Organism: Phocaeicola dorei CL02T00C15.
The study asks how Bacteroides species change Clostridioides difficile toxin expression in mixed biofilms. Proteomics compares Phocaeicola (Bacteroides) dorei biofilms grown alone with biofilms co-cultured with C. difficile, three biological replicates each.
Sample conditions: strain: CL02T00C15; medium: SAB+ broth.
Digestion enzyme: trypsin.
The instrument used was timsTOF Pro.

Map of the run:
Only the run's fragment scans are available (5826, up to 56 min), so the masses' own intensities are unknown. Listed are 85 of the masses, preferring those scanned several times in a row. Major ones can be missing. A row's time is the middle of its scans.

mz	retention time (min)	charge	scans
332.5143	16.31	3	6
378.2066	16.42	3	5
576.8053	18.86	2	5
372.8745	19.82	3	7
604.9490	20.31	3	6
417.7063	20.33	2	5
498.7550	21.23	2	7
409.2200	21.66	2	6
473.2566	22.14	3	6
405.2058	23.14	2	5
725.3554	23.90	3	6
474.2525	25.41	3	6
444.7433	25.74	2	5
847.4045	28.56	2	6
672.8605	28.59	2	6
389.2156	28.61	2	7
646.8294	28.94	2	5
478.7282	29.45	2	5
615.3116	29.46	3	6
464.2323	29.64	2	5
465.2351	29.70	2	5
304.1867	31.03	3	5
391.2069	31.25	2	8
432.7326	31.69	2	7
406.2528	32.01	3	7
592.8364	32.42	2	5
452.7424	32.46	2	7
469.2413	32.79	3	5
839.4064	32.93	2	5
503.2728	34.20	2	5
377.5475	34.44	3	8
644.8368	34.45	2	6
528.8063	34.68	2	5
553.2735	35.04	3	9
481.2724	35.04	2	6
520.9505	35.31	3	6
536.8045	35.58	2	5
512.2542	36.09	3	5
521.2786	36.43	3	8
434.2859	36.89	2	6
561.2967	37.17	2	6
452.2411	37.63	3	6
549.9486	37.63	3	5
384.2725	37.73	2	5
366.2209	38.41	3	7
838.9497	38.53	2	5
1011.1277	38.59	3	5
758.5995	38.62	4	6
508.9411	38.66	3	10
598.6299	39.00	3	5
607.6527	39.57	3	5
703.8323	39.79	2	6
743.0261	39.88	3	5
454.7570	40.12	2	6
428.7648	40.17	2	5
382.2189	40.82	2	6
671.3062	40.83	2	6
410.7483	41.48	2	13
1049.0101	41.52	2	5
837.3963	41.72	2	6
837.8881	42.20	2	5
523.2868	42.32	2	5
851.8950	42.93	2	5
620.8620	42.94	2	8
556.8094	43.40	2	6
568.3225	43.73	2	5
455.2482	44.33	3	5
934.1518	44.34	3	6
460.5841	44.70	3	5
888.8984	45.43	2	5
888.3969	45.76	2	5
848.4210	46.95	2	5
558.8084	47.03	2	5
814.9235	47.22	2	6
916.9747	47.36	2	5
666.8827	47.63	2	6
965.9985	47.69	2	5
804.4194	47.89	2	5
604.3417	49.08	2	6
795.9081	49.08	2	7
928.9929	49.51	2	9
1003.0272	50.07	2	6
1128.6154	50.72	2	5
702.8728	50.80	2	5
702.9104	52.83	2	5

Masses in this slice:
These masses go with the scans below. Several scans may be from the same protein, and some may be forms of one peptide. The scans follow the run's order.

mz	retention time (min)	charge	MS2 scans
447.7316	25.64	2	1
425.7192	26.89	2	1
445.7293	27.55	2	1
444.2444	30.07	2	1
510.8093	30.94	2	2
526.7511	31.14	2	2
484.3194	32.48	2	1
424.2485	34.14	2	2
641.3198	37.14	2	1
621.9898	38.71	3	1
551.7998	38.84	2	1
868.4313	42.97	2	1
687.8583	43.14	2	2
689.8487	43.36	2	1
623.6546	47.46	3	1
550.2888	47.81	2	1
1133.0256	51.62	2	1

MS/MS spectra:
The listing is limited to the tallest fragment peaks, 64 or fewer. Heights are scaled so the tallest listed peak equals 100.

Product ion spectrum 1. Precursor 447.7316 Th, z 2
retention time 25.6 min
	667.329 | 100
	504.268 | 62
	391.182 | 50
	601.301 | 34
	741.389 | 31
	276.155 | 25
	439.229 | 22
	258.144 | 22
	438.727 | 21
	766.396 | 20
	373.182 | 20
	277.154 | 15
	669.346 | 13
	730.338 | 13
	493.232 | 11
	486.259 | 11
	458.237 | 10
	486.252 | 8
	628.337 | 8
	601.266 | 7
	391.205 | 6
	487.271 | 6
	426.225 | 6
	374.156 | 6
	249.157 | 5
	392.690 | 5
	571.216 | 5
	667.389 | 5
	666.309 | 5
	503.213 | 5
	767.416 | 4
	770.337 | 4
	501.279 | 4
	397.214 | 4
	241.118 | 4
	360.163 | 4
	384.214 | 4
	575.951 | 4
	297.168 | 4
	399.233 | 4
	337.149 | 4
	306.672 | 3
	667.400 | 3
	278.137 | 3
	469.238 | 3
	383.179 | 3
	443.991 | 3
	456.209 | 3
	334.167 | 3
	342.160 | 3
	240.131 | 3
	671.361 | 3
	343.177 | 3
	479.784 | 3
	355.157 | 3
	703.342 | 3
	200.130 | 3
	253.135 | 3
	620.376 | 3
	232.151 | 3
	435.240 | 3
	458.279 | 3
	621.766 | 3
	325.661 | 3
First choice: QVYLDEK (99%)
From: AAA domain-containing protein (CE91St7_36950, A0A076IS36)
Interpreted peaks: 276.155: y2 +EK; 391.182: y3 +D; 504.268: y4 +L; 667.329: y5 +Y; 334.167: y5^2+; 766.396: y6 +V; 258.144: y2-H2O; 374.156: y3-NH3; 486.259: y4-H2O; 373.182: b3-H2O; 601.301: b5-H2O; 730.338: b6-H2O; 438.727: precursor-H2O^2+; 277.154: int. YL; 439.229: precursor-H2O^2+ M+1

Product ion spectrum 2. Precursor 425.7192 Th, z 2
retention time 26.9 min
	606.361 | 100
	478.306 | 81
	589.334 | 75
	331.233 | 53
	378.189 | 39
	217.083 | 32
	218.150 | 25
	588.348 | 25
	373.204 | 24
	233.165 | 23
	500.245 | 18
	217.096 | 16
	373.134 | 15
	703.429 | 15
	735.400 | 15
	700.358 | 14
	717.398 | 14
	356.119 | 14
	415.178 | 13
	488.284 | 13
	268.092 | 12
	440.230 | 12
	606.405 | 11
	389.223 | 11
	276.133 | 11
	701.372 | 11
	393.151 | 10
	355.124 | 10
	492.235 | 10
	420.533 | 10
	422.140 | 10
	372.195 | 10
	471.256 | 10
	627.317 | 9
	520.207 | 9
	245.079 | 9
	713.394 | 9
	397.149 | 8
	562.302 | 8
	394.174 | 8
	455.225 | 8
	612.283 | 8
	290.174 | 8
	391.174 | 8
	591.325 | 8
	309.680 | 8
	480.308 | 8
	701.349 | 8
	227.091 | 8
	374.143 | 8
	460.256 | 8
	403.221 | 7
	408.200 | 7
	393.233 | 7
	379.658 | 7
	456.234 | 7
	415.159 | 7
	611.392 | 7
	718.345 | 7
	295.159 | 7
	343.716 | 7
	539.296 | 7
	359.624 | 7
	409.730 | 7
First choice: DEQFIAK (98%)
From: AAA domain-containing protein (CE91St7_36950, A0A076IS36)
Interpreted peaks: 218.150: y2 +AK; 331.233: y3 +I; 478.306: y4 +F; 606.361: y5 +Q; 735.400: y6 +E; 245.079: b2 +DE; 373.134: b3 +Q; 520.207: b4 +F; 589.334: y5-NH3; 717.398: y6-H2O; 355.124: b3-H2O; 217.083: a2; 276.133: int. QF; 460.256: int. QFIA

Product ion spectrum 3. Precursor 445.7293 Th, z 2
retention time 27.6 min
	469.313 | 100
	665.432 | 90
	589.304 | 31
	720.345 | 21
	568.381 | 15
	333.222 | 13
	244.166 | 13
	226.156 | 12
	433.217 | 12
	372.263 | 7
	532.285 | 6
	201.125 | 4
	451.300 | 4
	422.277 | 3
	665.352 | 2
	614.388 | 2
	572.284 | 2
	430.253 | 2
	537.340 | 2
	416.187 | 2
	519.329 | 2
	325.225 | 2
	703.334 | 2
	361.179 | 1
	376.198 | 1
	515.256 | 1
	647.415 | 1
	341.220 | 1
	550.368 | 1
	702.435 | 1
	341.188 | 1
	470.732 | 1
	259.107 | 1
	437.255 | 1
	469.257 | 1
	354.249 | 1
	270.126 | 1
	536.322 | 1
First choice: GIMGVGSNR (99%)
From: Phospho-sugar mutase (FSA04_18895, A0A5C6KV42)
Interpreted peaks: 376.198: y3 +SNR; 433.217: y4 +G; 532.285: y5 +V; 589.304: y6 +G; 720.345: y7 +M; 515.256: b6; 416.187: y4-NH3; 572.284: y6-NH3

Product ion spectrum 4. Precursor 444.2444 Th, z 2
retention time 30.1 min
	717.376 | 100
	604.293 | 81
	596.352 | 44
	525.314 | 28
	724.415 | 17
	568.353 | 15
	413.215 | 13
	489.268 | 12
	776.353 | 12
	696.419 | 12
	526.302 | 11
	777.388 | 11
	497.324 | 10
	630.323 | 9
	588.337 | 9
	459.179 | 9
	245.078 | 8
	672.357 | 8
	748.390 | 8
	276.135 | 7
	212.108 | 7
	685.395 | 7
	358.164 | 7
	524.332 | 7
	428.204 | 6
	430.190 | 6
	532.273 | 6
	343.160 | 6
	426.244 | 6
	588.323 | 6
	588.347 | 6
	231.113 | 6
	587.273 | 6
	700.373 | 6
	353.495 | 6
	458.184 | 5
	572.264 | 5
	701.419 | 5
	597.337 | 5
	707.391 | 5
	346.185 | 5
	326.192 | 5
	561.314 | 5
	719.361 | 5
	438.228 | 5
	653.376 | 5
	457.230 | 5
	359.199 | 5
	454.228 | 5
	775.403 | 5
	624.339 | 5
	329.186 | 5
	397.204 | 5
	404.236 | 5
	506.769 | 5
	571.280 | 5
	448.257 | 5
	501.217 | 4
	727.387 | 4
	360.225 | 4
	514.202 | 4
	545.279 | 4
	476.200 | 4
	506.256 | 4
First choice: GIIDEVNK (60%) or none of these (40%)
From: Phospho-sugar mutase (FSA04_18895, A0A5C6KV42), if the peptide is right
Interpreted peaks: 360.225: y3 +VNK; 489.268: y4 +E; 604.293: y5 +D; 717.376: y6 +I; 359.199: y6^2+; 587.273: y5-NH3; 343.160: int. EVN; 358.164: int. IDE; 457.230: int. IDEV

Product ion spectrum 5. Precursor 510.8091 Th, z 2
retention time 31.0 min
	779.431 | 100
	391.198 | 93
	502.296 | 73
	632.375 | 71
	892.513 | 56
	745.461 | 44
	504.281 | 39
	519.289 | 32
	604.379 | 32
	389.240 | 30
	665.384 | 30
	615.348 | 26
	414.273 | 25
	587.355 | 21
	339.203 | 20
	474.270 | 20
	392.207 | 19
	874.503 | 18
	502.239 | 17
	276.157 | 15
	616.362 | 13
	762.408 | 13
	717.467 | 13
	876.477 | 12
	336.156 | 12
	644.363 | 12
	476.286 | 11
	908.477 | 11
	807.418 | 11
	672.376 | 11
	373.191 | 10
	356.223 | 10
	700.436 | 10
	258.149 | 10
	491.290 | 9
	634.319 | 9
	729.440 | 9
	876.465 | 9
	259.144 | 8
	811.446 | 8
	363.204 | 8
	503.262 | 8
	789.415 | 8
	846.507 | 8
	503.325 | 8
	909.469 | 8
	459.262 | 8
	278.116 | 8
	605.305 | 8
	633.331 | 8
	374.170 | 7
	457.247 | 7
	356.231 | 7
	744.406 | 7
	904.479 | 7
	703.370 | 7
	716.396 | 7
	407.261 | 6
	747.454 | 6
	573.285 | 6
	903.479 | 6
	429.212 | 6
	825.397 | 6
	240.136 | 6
First choice: KLNYLIEK (99%)
From: Fructokinase (CE91St7_19370, A0AA37KF13)
Interpreted peaks: 276.157: y2 +EK; 389.240: y3 +I; 665.384: y5 +YL; 779.431: y6 +N; 892.513: y7 +L; 356.231: b3 +KLN; 519.289: b4 +Y; 632.375: b5 +L; 745.461: b6 +I; 874.503: b7 +E; 258.149: y2-H2O; 762.408: y6-NH3; 339.203: b3-NH3; 615.348: b5-NH3; 604.379: a5; 717.467: a6; 846.507: a7; 502.296: precursor-NH3^2+; 278.116: int. NY; 391.198: int. LNY; 504.281: int. LNYL

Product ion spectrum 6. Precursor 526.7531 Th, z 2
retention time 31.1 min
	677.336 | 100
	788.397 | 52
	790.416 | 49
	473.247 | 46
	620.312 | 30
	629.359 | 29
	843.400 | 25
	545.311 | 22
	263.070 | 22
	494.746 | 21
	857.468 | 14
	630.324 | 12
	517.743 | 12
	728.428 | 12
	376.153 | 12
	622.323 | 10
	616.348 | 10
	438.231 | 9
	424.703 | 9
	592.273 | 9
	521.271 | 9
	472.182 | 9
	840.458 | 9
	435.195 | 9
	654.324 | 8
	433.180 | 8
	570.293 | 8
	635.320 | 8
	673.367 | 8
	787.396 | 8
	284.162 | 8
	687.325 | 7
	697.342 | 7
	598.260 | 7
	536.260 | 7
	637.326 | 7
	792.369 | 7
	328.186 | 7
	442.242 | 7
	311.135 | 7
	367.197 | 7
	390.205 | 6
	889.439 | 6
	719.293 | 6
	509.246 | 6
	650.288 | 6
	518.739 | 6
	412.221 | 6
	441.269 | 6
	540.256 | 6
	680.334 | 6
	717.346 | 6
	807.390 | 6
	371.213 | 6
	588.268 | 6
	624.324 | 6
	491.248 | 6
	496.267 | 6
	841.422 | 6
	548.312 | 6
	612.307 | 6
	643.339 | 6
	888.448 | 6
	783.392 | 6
First choice: DM[Oxidation]IGFGGSPR (90%)
From: AAA domain-containing protein (CE91St7_36950, A0A076IS36)
Interpreted peaks: 473.247: y5; 620.312: y6 +F; 677.336: y7 +G; 790.416: y8 +I; 263.070: b2 +DM[Oxidation]; 376.153: b3 +I; 494.746: precursor-CH4SO^2+; 517.743: precursor-H2O^2+

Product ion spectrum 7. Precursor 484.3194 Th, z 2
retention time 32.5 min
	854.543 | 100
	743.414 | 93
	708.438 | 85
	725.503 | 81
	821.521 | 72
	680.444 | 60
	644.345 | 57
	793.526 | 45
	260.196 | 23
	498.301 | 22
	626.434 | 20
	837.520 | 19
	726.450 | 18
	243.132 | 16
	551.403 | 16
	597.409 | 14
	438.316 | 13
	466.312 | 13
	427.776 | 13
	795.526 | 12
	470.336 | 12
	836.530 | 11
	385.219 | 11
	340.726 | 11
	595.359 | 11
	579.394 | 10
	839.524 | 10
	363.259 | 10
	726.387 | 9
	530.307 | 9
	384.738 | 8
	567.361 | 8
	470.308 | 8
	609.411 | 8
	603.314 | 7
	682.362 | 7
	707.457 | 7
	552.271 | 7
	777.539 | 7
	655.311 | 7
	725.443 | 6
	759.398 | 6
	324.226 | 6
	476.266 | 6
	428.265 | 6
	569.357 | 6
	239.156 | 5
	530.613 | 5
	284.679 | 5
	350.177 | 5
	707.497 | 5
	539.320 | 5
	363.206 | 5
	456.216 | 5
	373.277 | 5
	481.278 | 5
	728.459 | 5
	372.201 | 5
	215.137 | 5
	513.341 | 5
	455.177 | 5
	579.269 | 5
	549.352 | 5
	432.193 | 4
First choice: IEVRPILK (99%)
From: AAA domain-containing protein (CE91St7_36950, A0A076IS36)
Interpreted peaks: 260.196: y2 +LK; 373.277: y3 +I; 470.336: y4 +P; 626.434: y5 +R; 725.503: y6 +V; 363.259: y6^2+; 854.543: y7 +E; 427.776: y7^2+; 243.132: b2 +IE; 498.301: b4 +VR; 595.359: b5 +P; 708.438: b6 +I; 821.521: b7 +L; 609.411: y5-NH3; 836.530: y7-H2O; 837.520: y7-NH3; 481.278: b4-NH3; 215.137: a2; 470.308: a4; 567.361: a5; 680.444: a6; 793.526: a7; 324.226: int. PIL; 385.219: int. EVR; 466.312: int. VRPI

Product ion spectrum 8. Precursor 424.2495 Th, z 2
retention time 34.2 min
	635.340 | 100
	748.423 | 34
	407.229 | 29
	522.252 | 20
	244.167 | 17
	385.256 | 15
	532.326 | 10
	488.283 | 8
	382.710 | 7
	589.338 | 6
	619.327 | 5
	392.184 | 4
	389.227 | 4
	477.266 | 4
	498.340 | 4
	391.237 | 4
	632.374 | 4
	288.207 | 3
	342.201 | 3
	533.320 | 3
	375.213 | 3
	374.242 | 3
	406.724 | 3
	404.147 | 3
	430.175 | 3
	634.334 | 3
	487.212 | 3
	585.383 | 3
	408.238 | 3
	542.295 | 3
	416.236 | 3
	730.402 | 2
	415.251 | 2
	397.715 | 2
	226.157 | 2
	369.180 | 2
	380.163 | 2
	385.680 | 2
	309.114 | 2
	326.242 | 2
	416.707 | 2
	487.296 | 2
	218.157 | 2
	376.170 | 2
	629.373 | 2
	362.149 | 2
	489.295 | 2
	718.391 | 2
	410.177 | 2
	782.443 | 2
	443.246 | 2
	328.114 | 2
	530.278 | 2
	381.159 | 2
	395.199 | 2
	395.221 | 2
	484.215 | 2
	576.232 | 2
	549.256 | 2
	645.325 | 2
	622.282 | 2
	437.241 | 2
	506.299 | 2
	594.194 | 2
First choice: VIIDYPK (99%)
From: AAA domain-containing protein (CE91St7_36950, A0A076IS36)
Interpreted peaks: 244.167: y2 +PK; 407.229: y3 +Y; 522.252: y4 +D; 635.340: y5 +I; 748.423: y6 +I; 326.242: b3 +VII; 226.157: y2-H2O; 730.402: y6-H2O; 415.251: precursor-H2O^2+; 342.201: int. IID; 392.184: int. IDY

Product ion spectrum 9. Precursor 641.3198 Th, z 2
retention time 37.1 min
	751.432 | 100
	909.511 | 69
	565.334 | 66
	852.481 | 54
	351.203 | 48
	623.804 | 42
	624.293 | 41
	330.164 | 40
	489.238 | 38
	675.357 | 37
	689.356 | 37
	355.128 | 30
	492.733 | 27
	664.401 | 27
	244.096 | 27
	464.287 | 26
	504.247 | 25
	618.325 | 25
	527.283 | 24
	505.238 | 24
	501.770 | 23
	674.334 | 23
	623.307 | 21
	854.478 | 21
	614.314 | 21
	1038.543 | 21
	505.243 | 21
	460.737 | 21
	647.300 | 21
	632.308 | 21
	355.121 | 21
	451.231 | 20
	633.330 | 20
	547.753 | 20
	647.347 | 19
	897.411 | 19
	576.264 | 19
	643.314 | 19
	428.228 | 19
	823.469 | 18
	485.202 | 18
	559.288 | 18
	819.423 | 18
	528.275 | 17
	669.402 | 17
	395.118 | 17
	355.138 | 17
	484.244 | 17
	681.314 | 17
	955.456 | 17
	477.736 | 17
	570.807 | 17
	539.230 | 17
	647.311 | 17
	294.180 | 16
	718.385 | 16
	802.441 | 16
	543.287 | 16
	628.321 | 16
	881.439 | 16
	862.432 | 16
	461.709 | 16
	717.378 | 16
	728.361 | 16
First choice: ENEGTSVTLGFK (99%)
From: PorT family protein (FSA04_11855, A0A5C6L5S3)
Interpreted peaks: 294.180: y2 +FK; 351.203: y3 +G; 464.287: y4 +L; 565.334: y5 +T; 664.401: y6 +V; 751.432: y7 +S; 852.481: y8 +T; 909.511: y9 +G; 1038.543: y10 +E; 244.096: b2 +EN; 355.128: b3-H2O; 632.308: precursor-H2O^2+

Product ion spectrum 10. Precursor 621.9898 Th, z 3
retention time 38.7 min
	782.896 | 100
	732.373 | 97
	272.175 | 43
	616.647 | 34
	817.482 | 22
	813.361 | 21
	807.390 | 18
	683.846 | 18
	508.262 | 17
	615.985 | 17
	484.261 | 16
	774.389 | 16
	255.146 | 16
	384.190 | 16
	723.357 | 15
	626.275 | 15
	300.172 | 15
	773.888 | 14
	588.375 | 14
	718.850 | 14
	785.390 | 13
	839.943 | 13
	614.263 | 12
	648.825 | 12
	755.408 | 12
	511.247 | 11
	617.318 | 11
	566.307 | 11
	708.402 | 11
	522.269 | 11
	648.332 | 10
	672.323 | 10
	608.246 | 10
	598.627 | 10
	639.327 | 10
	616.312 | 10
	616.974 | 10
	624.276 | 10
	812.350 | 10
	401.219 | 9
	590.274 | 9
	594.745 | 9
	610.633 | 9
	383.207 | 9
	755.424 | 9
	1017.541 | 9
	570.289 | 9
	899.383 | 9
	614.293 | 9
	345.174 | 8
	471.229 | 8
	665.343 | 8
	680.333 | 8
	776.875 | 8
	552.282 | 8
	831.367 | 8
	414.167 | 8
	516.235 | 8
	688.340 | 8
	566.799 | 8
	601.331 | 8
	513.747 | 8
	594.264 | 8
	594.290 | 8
First choice: WLTPAYDAETQAEIKK (99%)
From: Phospho-sugar mutase (FSA04_18895, A0A5C6KV42)
Interpreted peaks: 588.375: y5; 817.482: y7 +TQ; 566.799: y10^2+ +DAE; 648.332: y11^2+ +Y; 683.846: y12^2+ +A; 782.896: y14^2+ +TP; 522.269: y14^3+; 300.172: b2 +WL; 401.219: b3 +T; 732.373: b6 +PAY; 639.327: y11-H2O^2+; 723.357: y13-H2O^2+; 773.888: y14-H2O^2+; 774.389: y14-NH3^2+; 383.207: b3-H2O; 272.175: a2; 615.985: precursor-H2O^3+; 616.312: precursor-NH3^3+

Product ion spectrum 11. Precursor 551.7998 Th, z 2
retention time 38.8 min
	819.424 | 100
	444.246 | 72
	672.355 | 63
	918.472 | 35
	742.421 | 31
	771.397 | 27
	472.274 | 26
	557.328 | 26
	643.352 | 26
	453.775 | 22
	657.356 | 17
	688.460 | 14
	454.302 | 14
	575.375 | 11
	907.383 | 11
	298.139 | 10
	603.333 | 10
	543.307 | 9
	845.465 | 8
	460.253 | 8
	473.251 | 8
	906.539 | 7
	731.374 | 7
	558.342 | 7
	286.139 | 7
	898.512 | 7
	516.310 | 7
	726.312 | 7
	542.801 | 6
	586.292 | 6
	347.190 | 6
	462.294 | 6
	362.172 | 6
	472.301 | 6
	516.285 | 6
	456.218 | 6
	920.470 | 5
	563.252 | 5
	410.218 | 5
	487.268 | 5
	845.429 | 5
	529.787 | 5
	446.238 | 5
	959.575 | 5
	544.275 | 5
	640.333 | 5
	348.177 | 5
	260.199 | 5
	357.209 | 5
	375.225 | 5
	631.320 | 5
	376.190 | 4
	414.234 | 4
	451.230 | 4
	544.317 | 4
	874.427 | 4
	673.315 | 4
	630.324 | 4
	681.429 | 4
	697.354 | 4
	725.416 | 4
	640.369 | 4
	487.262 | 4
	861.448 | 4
First choice: ALFNNAPDLK (99%)
From: Alanine--tRNA ligase (alaS, A0A5C6L766)
Interpreted peaks: 260.199: y2 +LK; 375.225: y3 +D; 472.274: y4 +P; 543.307: y5 +A; 657.356: y6 +N; 771.397: y7 +N; 918.472: y8 +F; 516.285: y9^2+ +L; 446.238: b4; 631.320: b6 +NA; 357.209: y3-H2O; 640.333: y6-NH3; 451.230: y8-NH3^2+; 542.801: precursor-H2O^2+
Probably co-isolated: GEVFDIPAEK, 2+, precursor 552.78. Ions: 286.139: b3; 347.190: y3; 444.246: y4; 557.328: y5; 672.355: y6; 819.424: y7

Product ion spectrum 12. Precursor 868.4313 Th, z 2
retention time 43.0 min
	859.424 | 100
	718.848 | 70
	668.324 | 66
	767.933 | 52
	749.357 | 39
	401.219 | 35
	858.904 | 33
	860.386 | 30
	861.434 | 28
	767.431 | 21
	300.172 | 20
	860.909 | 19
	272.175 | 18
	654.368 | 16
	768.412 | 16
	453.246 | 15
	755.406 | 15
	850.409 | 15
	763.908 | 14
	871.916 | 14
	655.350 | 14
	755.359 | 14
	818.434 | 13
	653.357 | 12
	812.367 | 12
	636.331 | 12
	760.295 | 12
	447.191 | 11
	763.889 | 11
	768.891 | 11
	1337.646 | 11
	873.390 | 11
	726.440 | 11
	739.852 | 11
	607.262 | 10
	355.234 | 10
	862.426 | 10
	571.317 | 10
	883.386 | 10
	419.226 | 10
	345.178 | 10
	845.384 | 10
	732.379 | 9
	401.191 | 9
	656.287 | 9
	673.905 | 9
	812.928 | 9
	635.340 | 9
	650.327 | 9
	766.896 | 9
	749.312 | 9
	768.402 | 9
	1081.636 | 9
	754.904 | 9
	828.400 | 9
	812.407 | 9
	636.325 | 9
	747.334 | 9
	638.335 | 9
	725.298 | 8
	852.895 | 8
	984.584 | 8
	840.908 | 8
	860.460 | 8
Compared with scan 10, this peptide measures about 128.10 Da lighter. The peaks in common include scan 10's b2, b3 and b6. Moved by the same mass, divided by the ion's charge: that scan's y14^2+ to 718.848 (y13^2+ here).
First choice: WLTPAYDAETQAEIK (90%)
From: Phospho-sugar mutase (FSA04_18895, A0A5C6KV42)
Interpreted peaks: 818.434: y7; 668.324: y12^2+; 718.848: y13^2+ +T; 300.172: b2 +WL; 401.219: b3 +T; 732.379: b6 +PAY; 571.317: y5-NH3; 272.175: a2; 859.424: precursor-H2O^2+; 447.191: int. PAYD

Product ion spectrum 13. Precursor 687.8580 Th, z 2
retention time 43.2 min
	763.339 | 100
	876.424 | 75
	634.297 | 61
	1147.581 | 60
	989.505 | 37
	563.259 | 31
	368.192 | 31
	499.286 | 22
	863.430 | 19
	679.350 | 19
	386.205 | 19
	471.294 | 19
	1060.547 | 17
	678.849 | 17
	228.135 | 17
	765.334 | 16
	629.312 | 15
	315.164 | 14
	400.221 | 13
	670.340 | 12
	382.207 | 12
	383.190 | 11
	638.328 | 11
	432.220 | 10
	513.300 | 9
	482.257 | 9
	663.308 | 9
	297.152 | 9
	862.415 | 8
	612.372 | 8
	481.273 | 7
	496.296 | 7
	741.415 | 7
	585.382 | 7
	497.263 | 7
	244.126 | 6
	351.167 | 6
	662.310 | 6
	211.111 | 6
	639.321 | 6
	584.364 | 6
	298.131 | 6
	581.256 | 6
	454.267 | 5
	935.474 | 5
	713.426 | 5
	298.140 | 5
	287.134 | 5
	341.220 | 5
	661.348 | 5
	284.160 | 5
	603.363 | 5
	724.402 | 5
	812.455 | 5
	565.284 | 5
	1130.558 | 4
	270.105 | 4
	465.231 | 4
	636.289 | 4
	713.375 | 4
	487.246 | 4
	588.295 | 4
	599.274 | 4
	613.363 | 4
First choice: VQSALLEAMQER (99%)
From: AAA domain-containing protein (CE91St7_36950, A0A076IS36)
Interpreted peaks: 432.220: y3 +QER; 563.259: y4 +M; 634.297: y5 +A; 763.339: y6 +E; 876.424: y7 +L; 989.505: y8 +L; 1060.547: y9 +A; 1147.581: y10 +S; 638.328: y11^2+ +Q; 228.135: b2 +VQ; 315.164: b3 +S; 386.205: b4 +A; 499.286: b5 +L; 612.372: b6 +L; 741.415: b7 +E; 812.455: b8 +A; 287.134: y2-NH3; 1130.558: y10-NH3; 565.284: y10-H2O^2+; 629.312: y11-H2O^2+; 211.111: b2-NH3; 297.152: b3-H2O; 298.140: b3-NH3; 368.192: b4-H2O; 481.273: b5-H2O; 482.257: b5-NH3; 471.294: a5; 678.849: precursor-H2O^2+; 679.350: precursor-NH3^2+; 400.221: int. QSAL

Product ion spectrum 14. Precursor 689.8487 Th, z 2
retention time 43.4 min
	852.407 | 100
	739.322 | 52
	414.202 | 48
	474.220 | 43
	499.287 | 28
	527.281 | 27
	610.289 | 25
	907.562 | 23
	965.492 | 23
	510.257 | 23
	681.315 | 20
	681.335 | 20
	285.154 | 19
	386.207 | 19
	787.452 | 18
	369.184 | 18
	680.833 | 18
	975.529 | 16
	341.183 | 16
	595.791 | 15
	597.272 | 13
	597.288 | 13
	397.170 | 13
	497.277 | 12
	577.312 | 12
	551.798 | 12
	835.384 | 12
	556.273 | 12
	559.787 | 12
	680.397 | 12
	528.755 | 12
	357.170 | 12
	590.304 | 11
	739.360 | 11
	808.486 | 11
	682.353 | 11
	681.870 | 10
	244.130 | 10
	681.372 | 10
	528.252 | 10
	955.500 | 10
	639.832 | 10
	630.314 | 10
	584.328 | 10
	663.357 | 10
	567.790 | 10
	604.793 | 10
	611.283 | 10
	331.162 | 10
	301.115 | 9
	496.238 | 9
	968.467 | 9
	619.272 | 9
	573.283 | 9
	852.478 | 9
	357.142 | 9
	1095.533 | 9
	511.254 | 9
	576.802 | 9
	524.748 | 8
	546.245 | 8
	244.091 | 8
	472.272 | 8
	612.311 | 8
First choice: LGNEILENFDSK (99%)
From: Fructokinase (CE91St7_19370, A0AA37KF13)
Interpreted peaks: 496.238: y4; 739.322: y6 +EN; 852.407: y7 +L; 965.492: y8 +I; 604.793: y10^2+ +NE; 285.154: b3 +LGN; 414.202: b4 +E; 527.281: b5 +I; 331.162: y3-H2O; 835.384: y7-NH3; 595.791: y10-H2O^2+; 397.170: b4-NH3; 510.257: b5-NH3; 499.287: a5; 680.833: precursor-H2O^2+; 681.335: precursor-NH3^2+; 244.091: int. NE; 301.115: int. GNE

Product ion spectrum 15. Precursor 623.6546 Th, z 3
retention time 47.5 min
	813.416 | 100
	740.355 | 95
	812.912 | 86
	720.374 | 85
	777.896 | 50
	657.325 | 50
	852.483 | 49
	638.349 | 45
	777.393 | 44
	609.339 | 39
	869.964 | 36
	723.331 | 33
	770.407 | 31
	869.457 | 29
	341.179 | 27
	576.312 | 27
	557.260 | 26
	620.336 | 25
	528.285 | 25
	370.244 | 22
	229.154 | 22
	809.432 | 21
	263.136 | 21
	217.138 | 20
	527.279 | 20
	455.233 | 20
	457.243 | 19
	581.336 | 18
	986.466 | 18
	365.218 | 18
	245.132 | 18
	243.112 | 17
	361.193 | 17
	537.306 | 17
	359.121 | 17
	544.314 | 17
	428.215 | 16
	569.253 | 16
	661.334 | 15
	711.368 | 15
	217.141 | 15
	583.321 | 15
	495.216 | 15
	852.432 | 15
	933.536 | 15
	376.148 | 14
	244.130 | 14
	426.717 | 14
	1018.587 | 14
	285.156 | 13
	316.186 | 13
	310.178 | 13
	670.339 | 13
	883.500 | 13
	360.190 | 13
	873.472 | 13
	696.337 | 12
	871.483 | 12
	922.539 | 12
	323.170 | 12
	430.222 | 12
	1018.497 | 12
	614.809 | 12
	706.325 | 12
First choice: MLANPDKTDLIEAFYK (99%)
From: Phospho-sugar mutase (FSA04_18895, A0A5C6KV42)
Interpreted peaks: 310.178: y2 +YK; 457.243: y3 +F; 528.285: y4 +A; 657.325: y5 +E; 770.407: y6 +I; 883.500: y7 +L; 720.374: y12^2+; 777.393: y13^2+ +N; 812.912: y14^2+ +A; 869.457: y15^2+ +L; 245.132: b2 +ML; 986.466: b9; 711.368: y12-H2O^2+; 217.138: a2; 341.179: int. PDK; 557.260: int. PDKTD; 670.339: int. PDKTDL; 777.896: y13^2+ M+1; 813.416: y14^2+ M+1; 869.964: y15^2+ M+1

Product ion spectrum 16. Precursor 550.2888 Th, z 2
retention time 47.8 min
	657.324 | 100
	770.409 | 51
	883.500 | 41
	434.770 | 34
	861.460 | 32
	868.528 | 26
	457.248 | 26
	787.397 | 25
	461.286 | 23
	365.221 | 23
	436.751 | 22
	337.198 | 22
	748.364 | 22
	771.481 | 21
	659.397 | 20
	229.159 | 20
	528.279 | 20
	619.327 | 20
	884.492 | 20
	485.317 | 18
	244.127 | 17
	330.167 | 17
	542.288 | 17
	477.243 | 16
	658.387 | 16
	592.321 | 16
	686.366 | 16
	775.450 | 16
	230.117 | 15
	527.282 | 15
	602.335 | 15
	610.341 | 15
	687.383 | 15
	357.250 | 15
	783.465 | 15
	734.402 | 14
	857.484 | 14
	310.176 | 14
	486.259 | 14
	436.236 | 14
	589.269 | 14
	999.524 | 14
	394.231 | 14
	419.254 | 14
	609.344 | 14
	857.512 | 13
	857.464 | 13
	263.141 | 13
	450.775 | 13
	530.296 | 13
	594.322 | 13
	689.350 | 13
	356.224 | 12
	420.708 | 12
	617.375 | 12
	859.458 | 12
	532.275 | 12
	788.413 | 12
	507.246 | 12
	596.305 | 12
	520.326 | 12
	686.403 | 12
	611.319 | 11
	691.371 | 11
Compared with scan 15, the neutral mass is about 769.38 Da lighter. Shared peaks include that scan's y2, y3, y4, y5, y6 and y7.
First choice: TDLIEAFYK (99%)
From: Phospho-sugar mutase (FSA04_18895, A0A5C6KV42)
Interpreted peaks: 310.176: y2 +YK; 457.248: y3 +F; 528.279: y4 +A; 657.324: y5 +E; 770.409: y6 +I; 883.500: y7 +L; 330.167: b3 +TDL

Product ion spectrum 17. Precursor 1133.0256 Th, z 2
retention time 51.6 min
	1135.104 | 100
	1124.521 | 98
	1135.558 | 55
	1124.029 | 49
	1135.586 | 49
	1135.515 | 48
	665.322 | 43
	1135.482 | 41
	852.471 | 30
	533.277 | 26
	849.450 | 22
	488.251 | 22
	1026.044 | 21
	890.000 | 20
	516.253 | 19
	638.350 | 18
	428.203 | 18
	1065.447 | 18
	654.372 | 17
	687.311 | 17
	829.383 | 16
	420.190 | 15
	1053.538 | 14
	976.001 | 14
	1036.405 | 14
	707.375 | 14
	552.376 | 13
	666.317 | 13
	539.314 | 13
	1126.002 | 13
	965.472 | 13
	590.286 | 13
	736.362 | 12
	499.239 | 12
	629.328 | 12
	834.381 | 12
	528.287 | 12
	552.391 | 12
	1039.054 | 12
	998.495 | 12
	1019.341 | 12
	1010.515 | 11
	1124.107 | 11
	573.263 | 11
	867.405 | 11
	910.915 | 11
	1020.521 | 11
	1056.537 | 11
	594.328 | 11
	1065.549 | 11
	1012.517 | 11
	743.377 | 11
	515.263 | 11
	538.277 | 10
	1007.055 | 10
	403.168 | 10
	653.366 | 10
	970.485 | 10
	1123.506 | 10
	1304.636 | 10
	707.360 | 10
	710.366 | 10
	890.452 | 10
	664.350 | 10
First choice: QQYIGGGEESYGFLAEDFVR (90%)
From: Phospho-sugar mutase (FSA04_18895, A0A5C6KV42)
Interpreted peaks: 665.322: y5; 736.362: y6 +A; 849.450: y7 +L; 1053.538: y9 +GF; 420.190: b3 +QQY; 533.277: b4 +I; 590.286: b5 +G; 829.383: y15-H2O^2+; 403.168: b3-NH3; 515.263: b4-H2O; 516.253: b4-NH3; 573.263: b5-NH3; 687.311: b7-NH3; 1124.029: precursor-H2O^2+; 1124.521: precursor-NH3^2+

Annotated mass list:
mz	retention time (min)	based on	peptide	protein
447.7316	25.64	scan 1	QVYLDEK	AAA domain-containing protein (A0A076IS36)
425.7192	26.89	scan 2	DEQFIAK	AAA domain-containing protein (A0A076IS36)
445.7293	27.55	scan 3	GIMGVGSNR	Phospho-sugar mutase (A0A5C6KV42)
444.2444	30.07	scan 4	GIIDEVNK (uncertain)	Phospho-sugar mutase (A0A5C6KV42), if the peptide is right
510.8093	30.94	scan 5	KLNYLIEK	Fructokinase (A0AA37KF13)
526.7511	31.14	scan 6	DM[Oxidation]IGFGGSPR	AAA domain-containing protein (A0A076IS36)
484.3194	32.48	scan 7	IEVRPILK	AAA domain-containing protein (A0A076IS36)
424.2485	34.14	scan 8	VIIDYPK	AAA domain-containing protein (A0A076IS36)
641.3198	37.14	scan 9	ENEGTSVTLGFK	PorT family protein (A0A5C6L5S3)
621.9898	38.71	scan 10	WLTPAYDAETQAEIKK	Phospho-sugar mutase (A0A5C6KV42)
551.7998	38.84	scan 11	ALFNNAPDLK	alaS
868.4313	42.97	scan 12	WLTPAYDAETQAEIK	Phospho-sugar mutase (A0A5C6KV42)
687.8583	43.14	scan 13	VQSALLEAMQER	AAA domain-containing protein (A0A076IS36)
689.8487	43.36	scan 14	LGNEILENFDSK	Fructokinase (A0AA37KF13)
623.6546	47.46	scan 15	MLANPDKTDLIEAFYK	Phospho-sugar mutase (A0A5C6KV42)
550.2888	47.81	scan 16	TDLIEAFYK	Phospho-sugar mutase (A0A5C6KV42)
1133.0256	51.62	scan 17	QQYIGGGEESYGFLAEDFVR	Phospho-sugar mutase (A0A5C6KV42)

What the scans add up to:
- Scans 1, 2, 6, 7, 8 and 13: 6 peptides of AAA domain-containing protein (CE91St7_36950, A0A076IS36). These scans cover residues 101-107, 128-139, 183-189, 206-213, 226-232 and 257-266 of its 331 residues.
- Scans 3, 10, 12, 15, 16 and 17: 6 peptides of Phospho-sugar mutase (FSA04_18895, A0A5C6KV42). These scans cover residues 17-48, 59-67 and 398-417 of its 581 residues. Scan 4 may belong here too.
- Scans 5 and 14: 2 peptides of Fructokinase (CE91St7_19370, A0AA37KF13). These scans cover residues 53-72 of its 300 residues.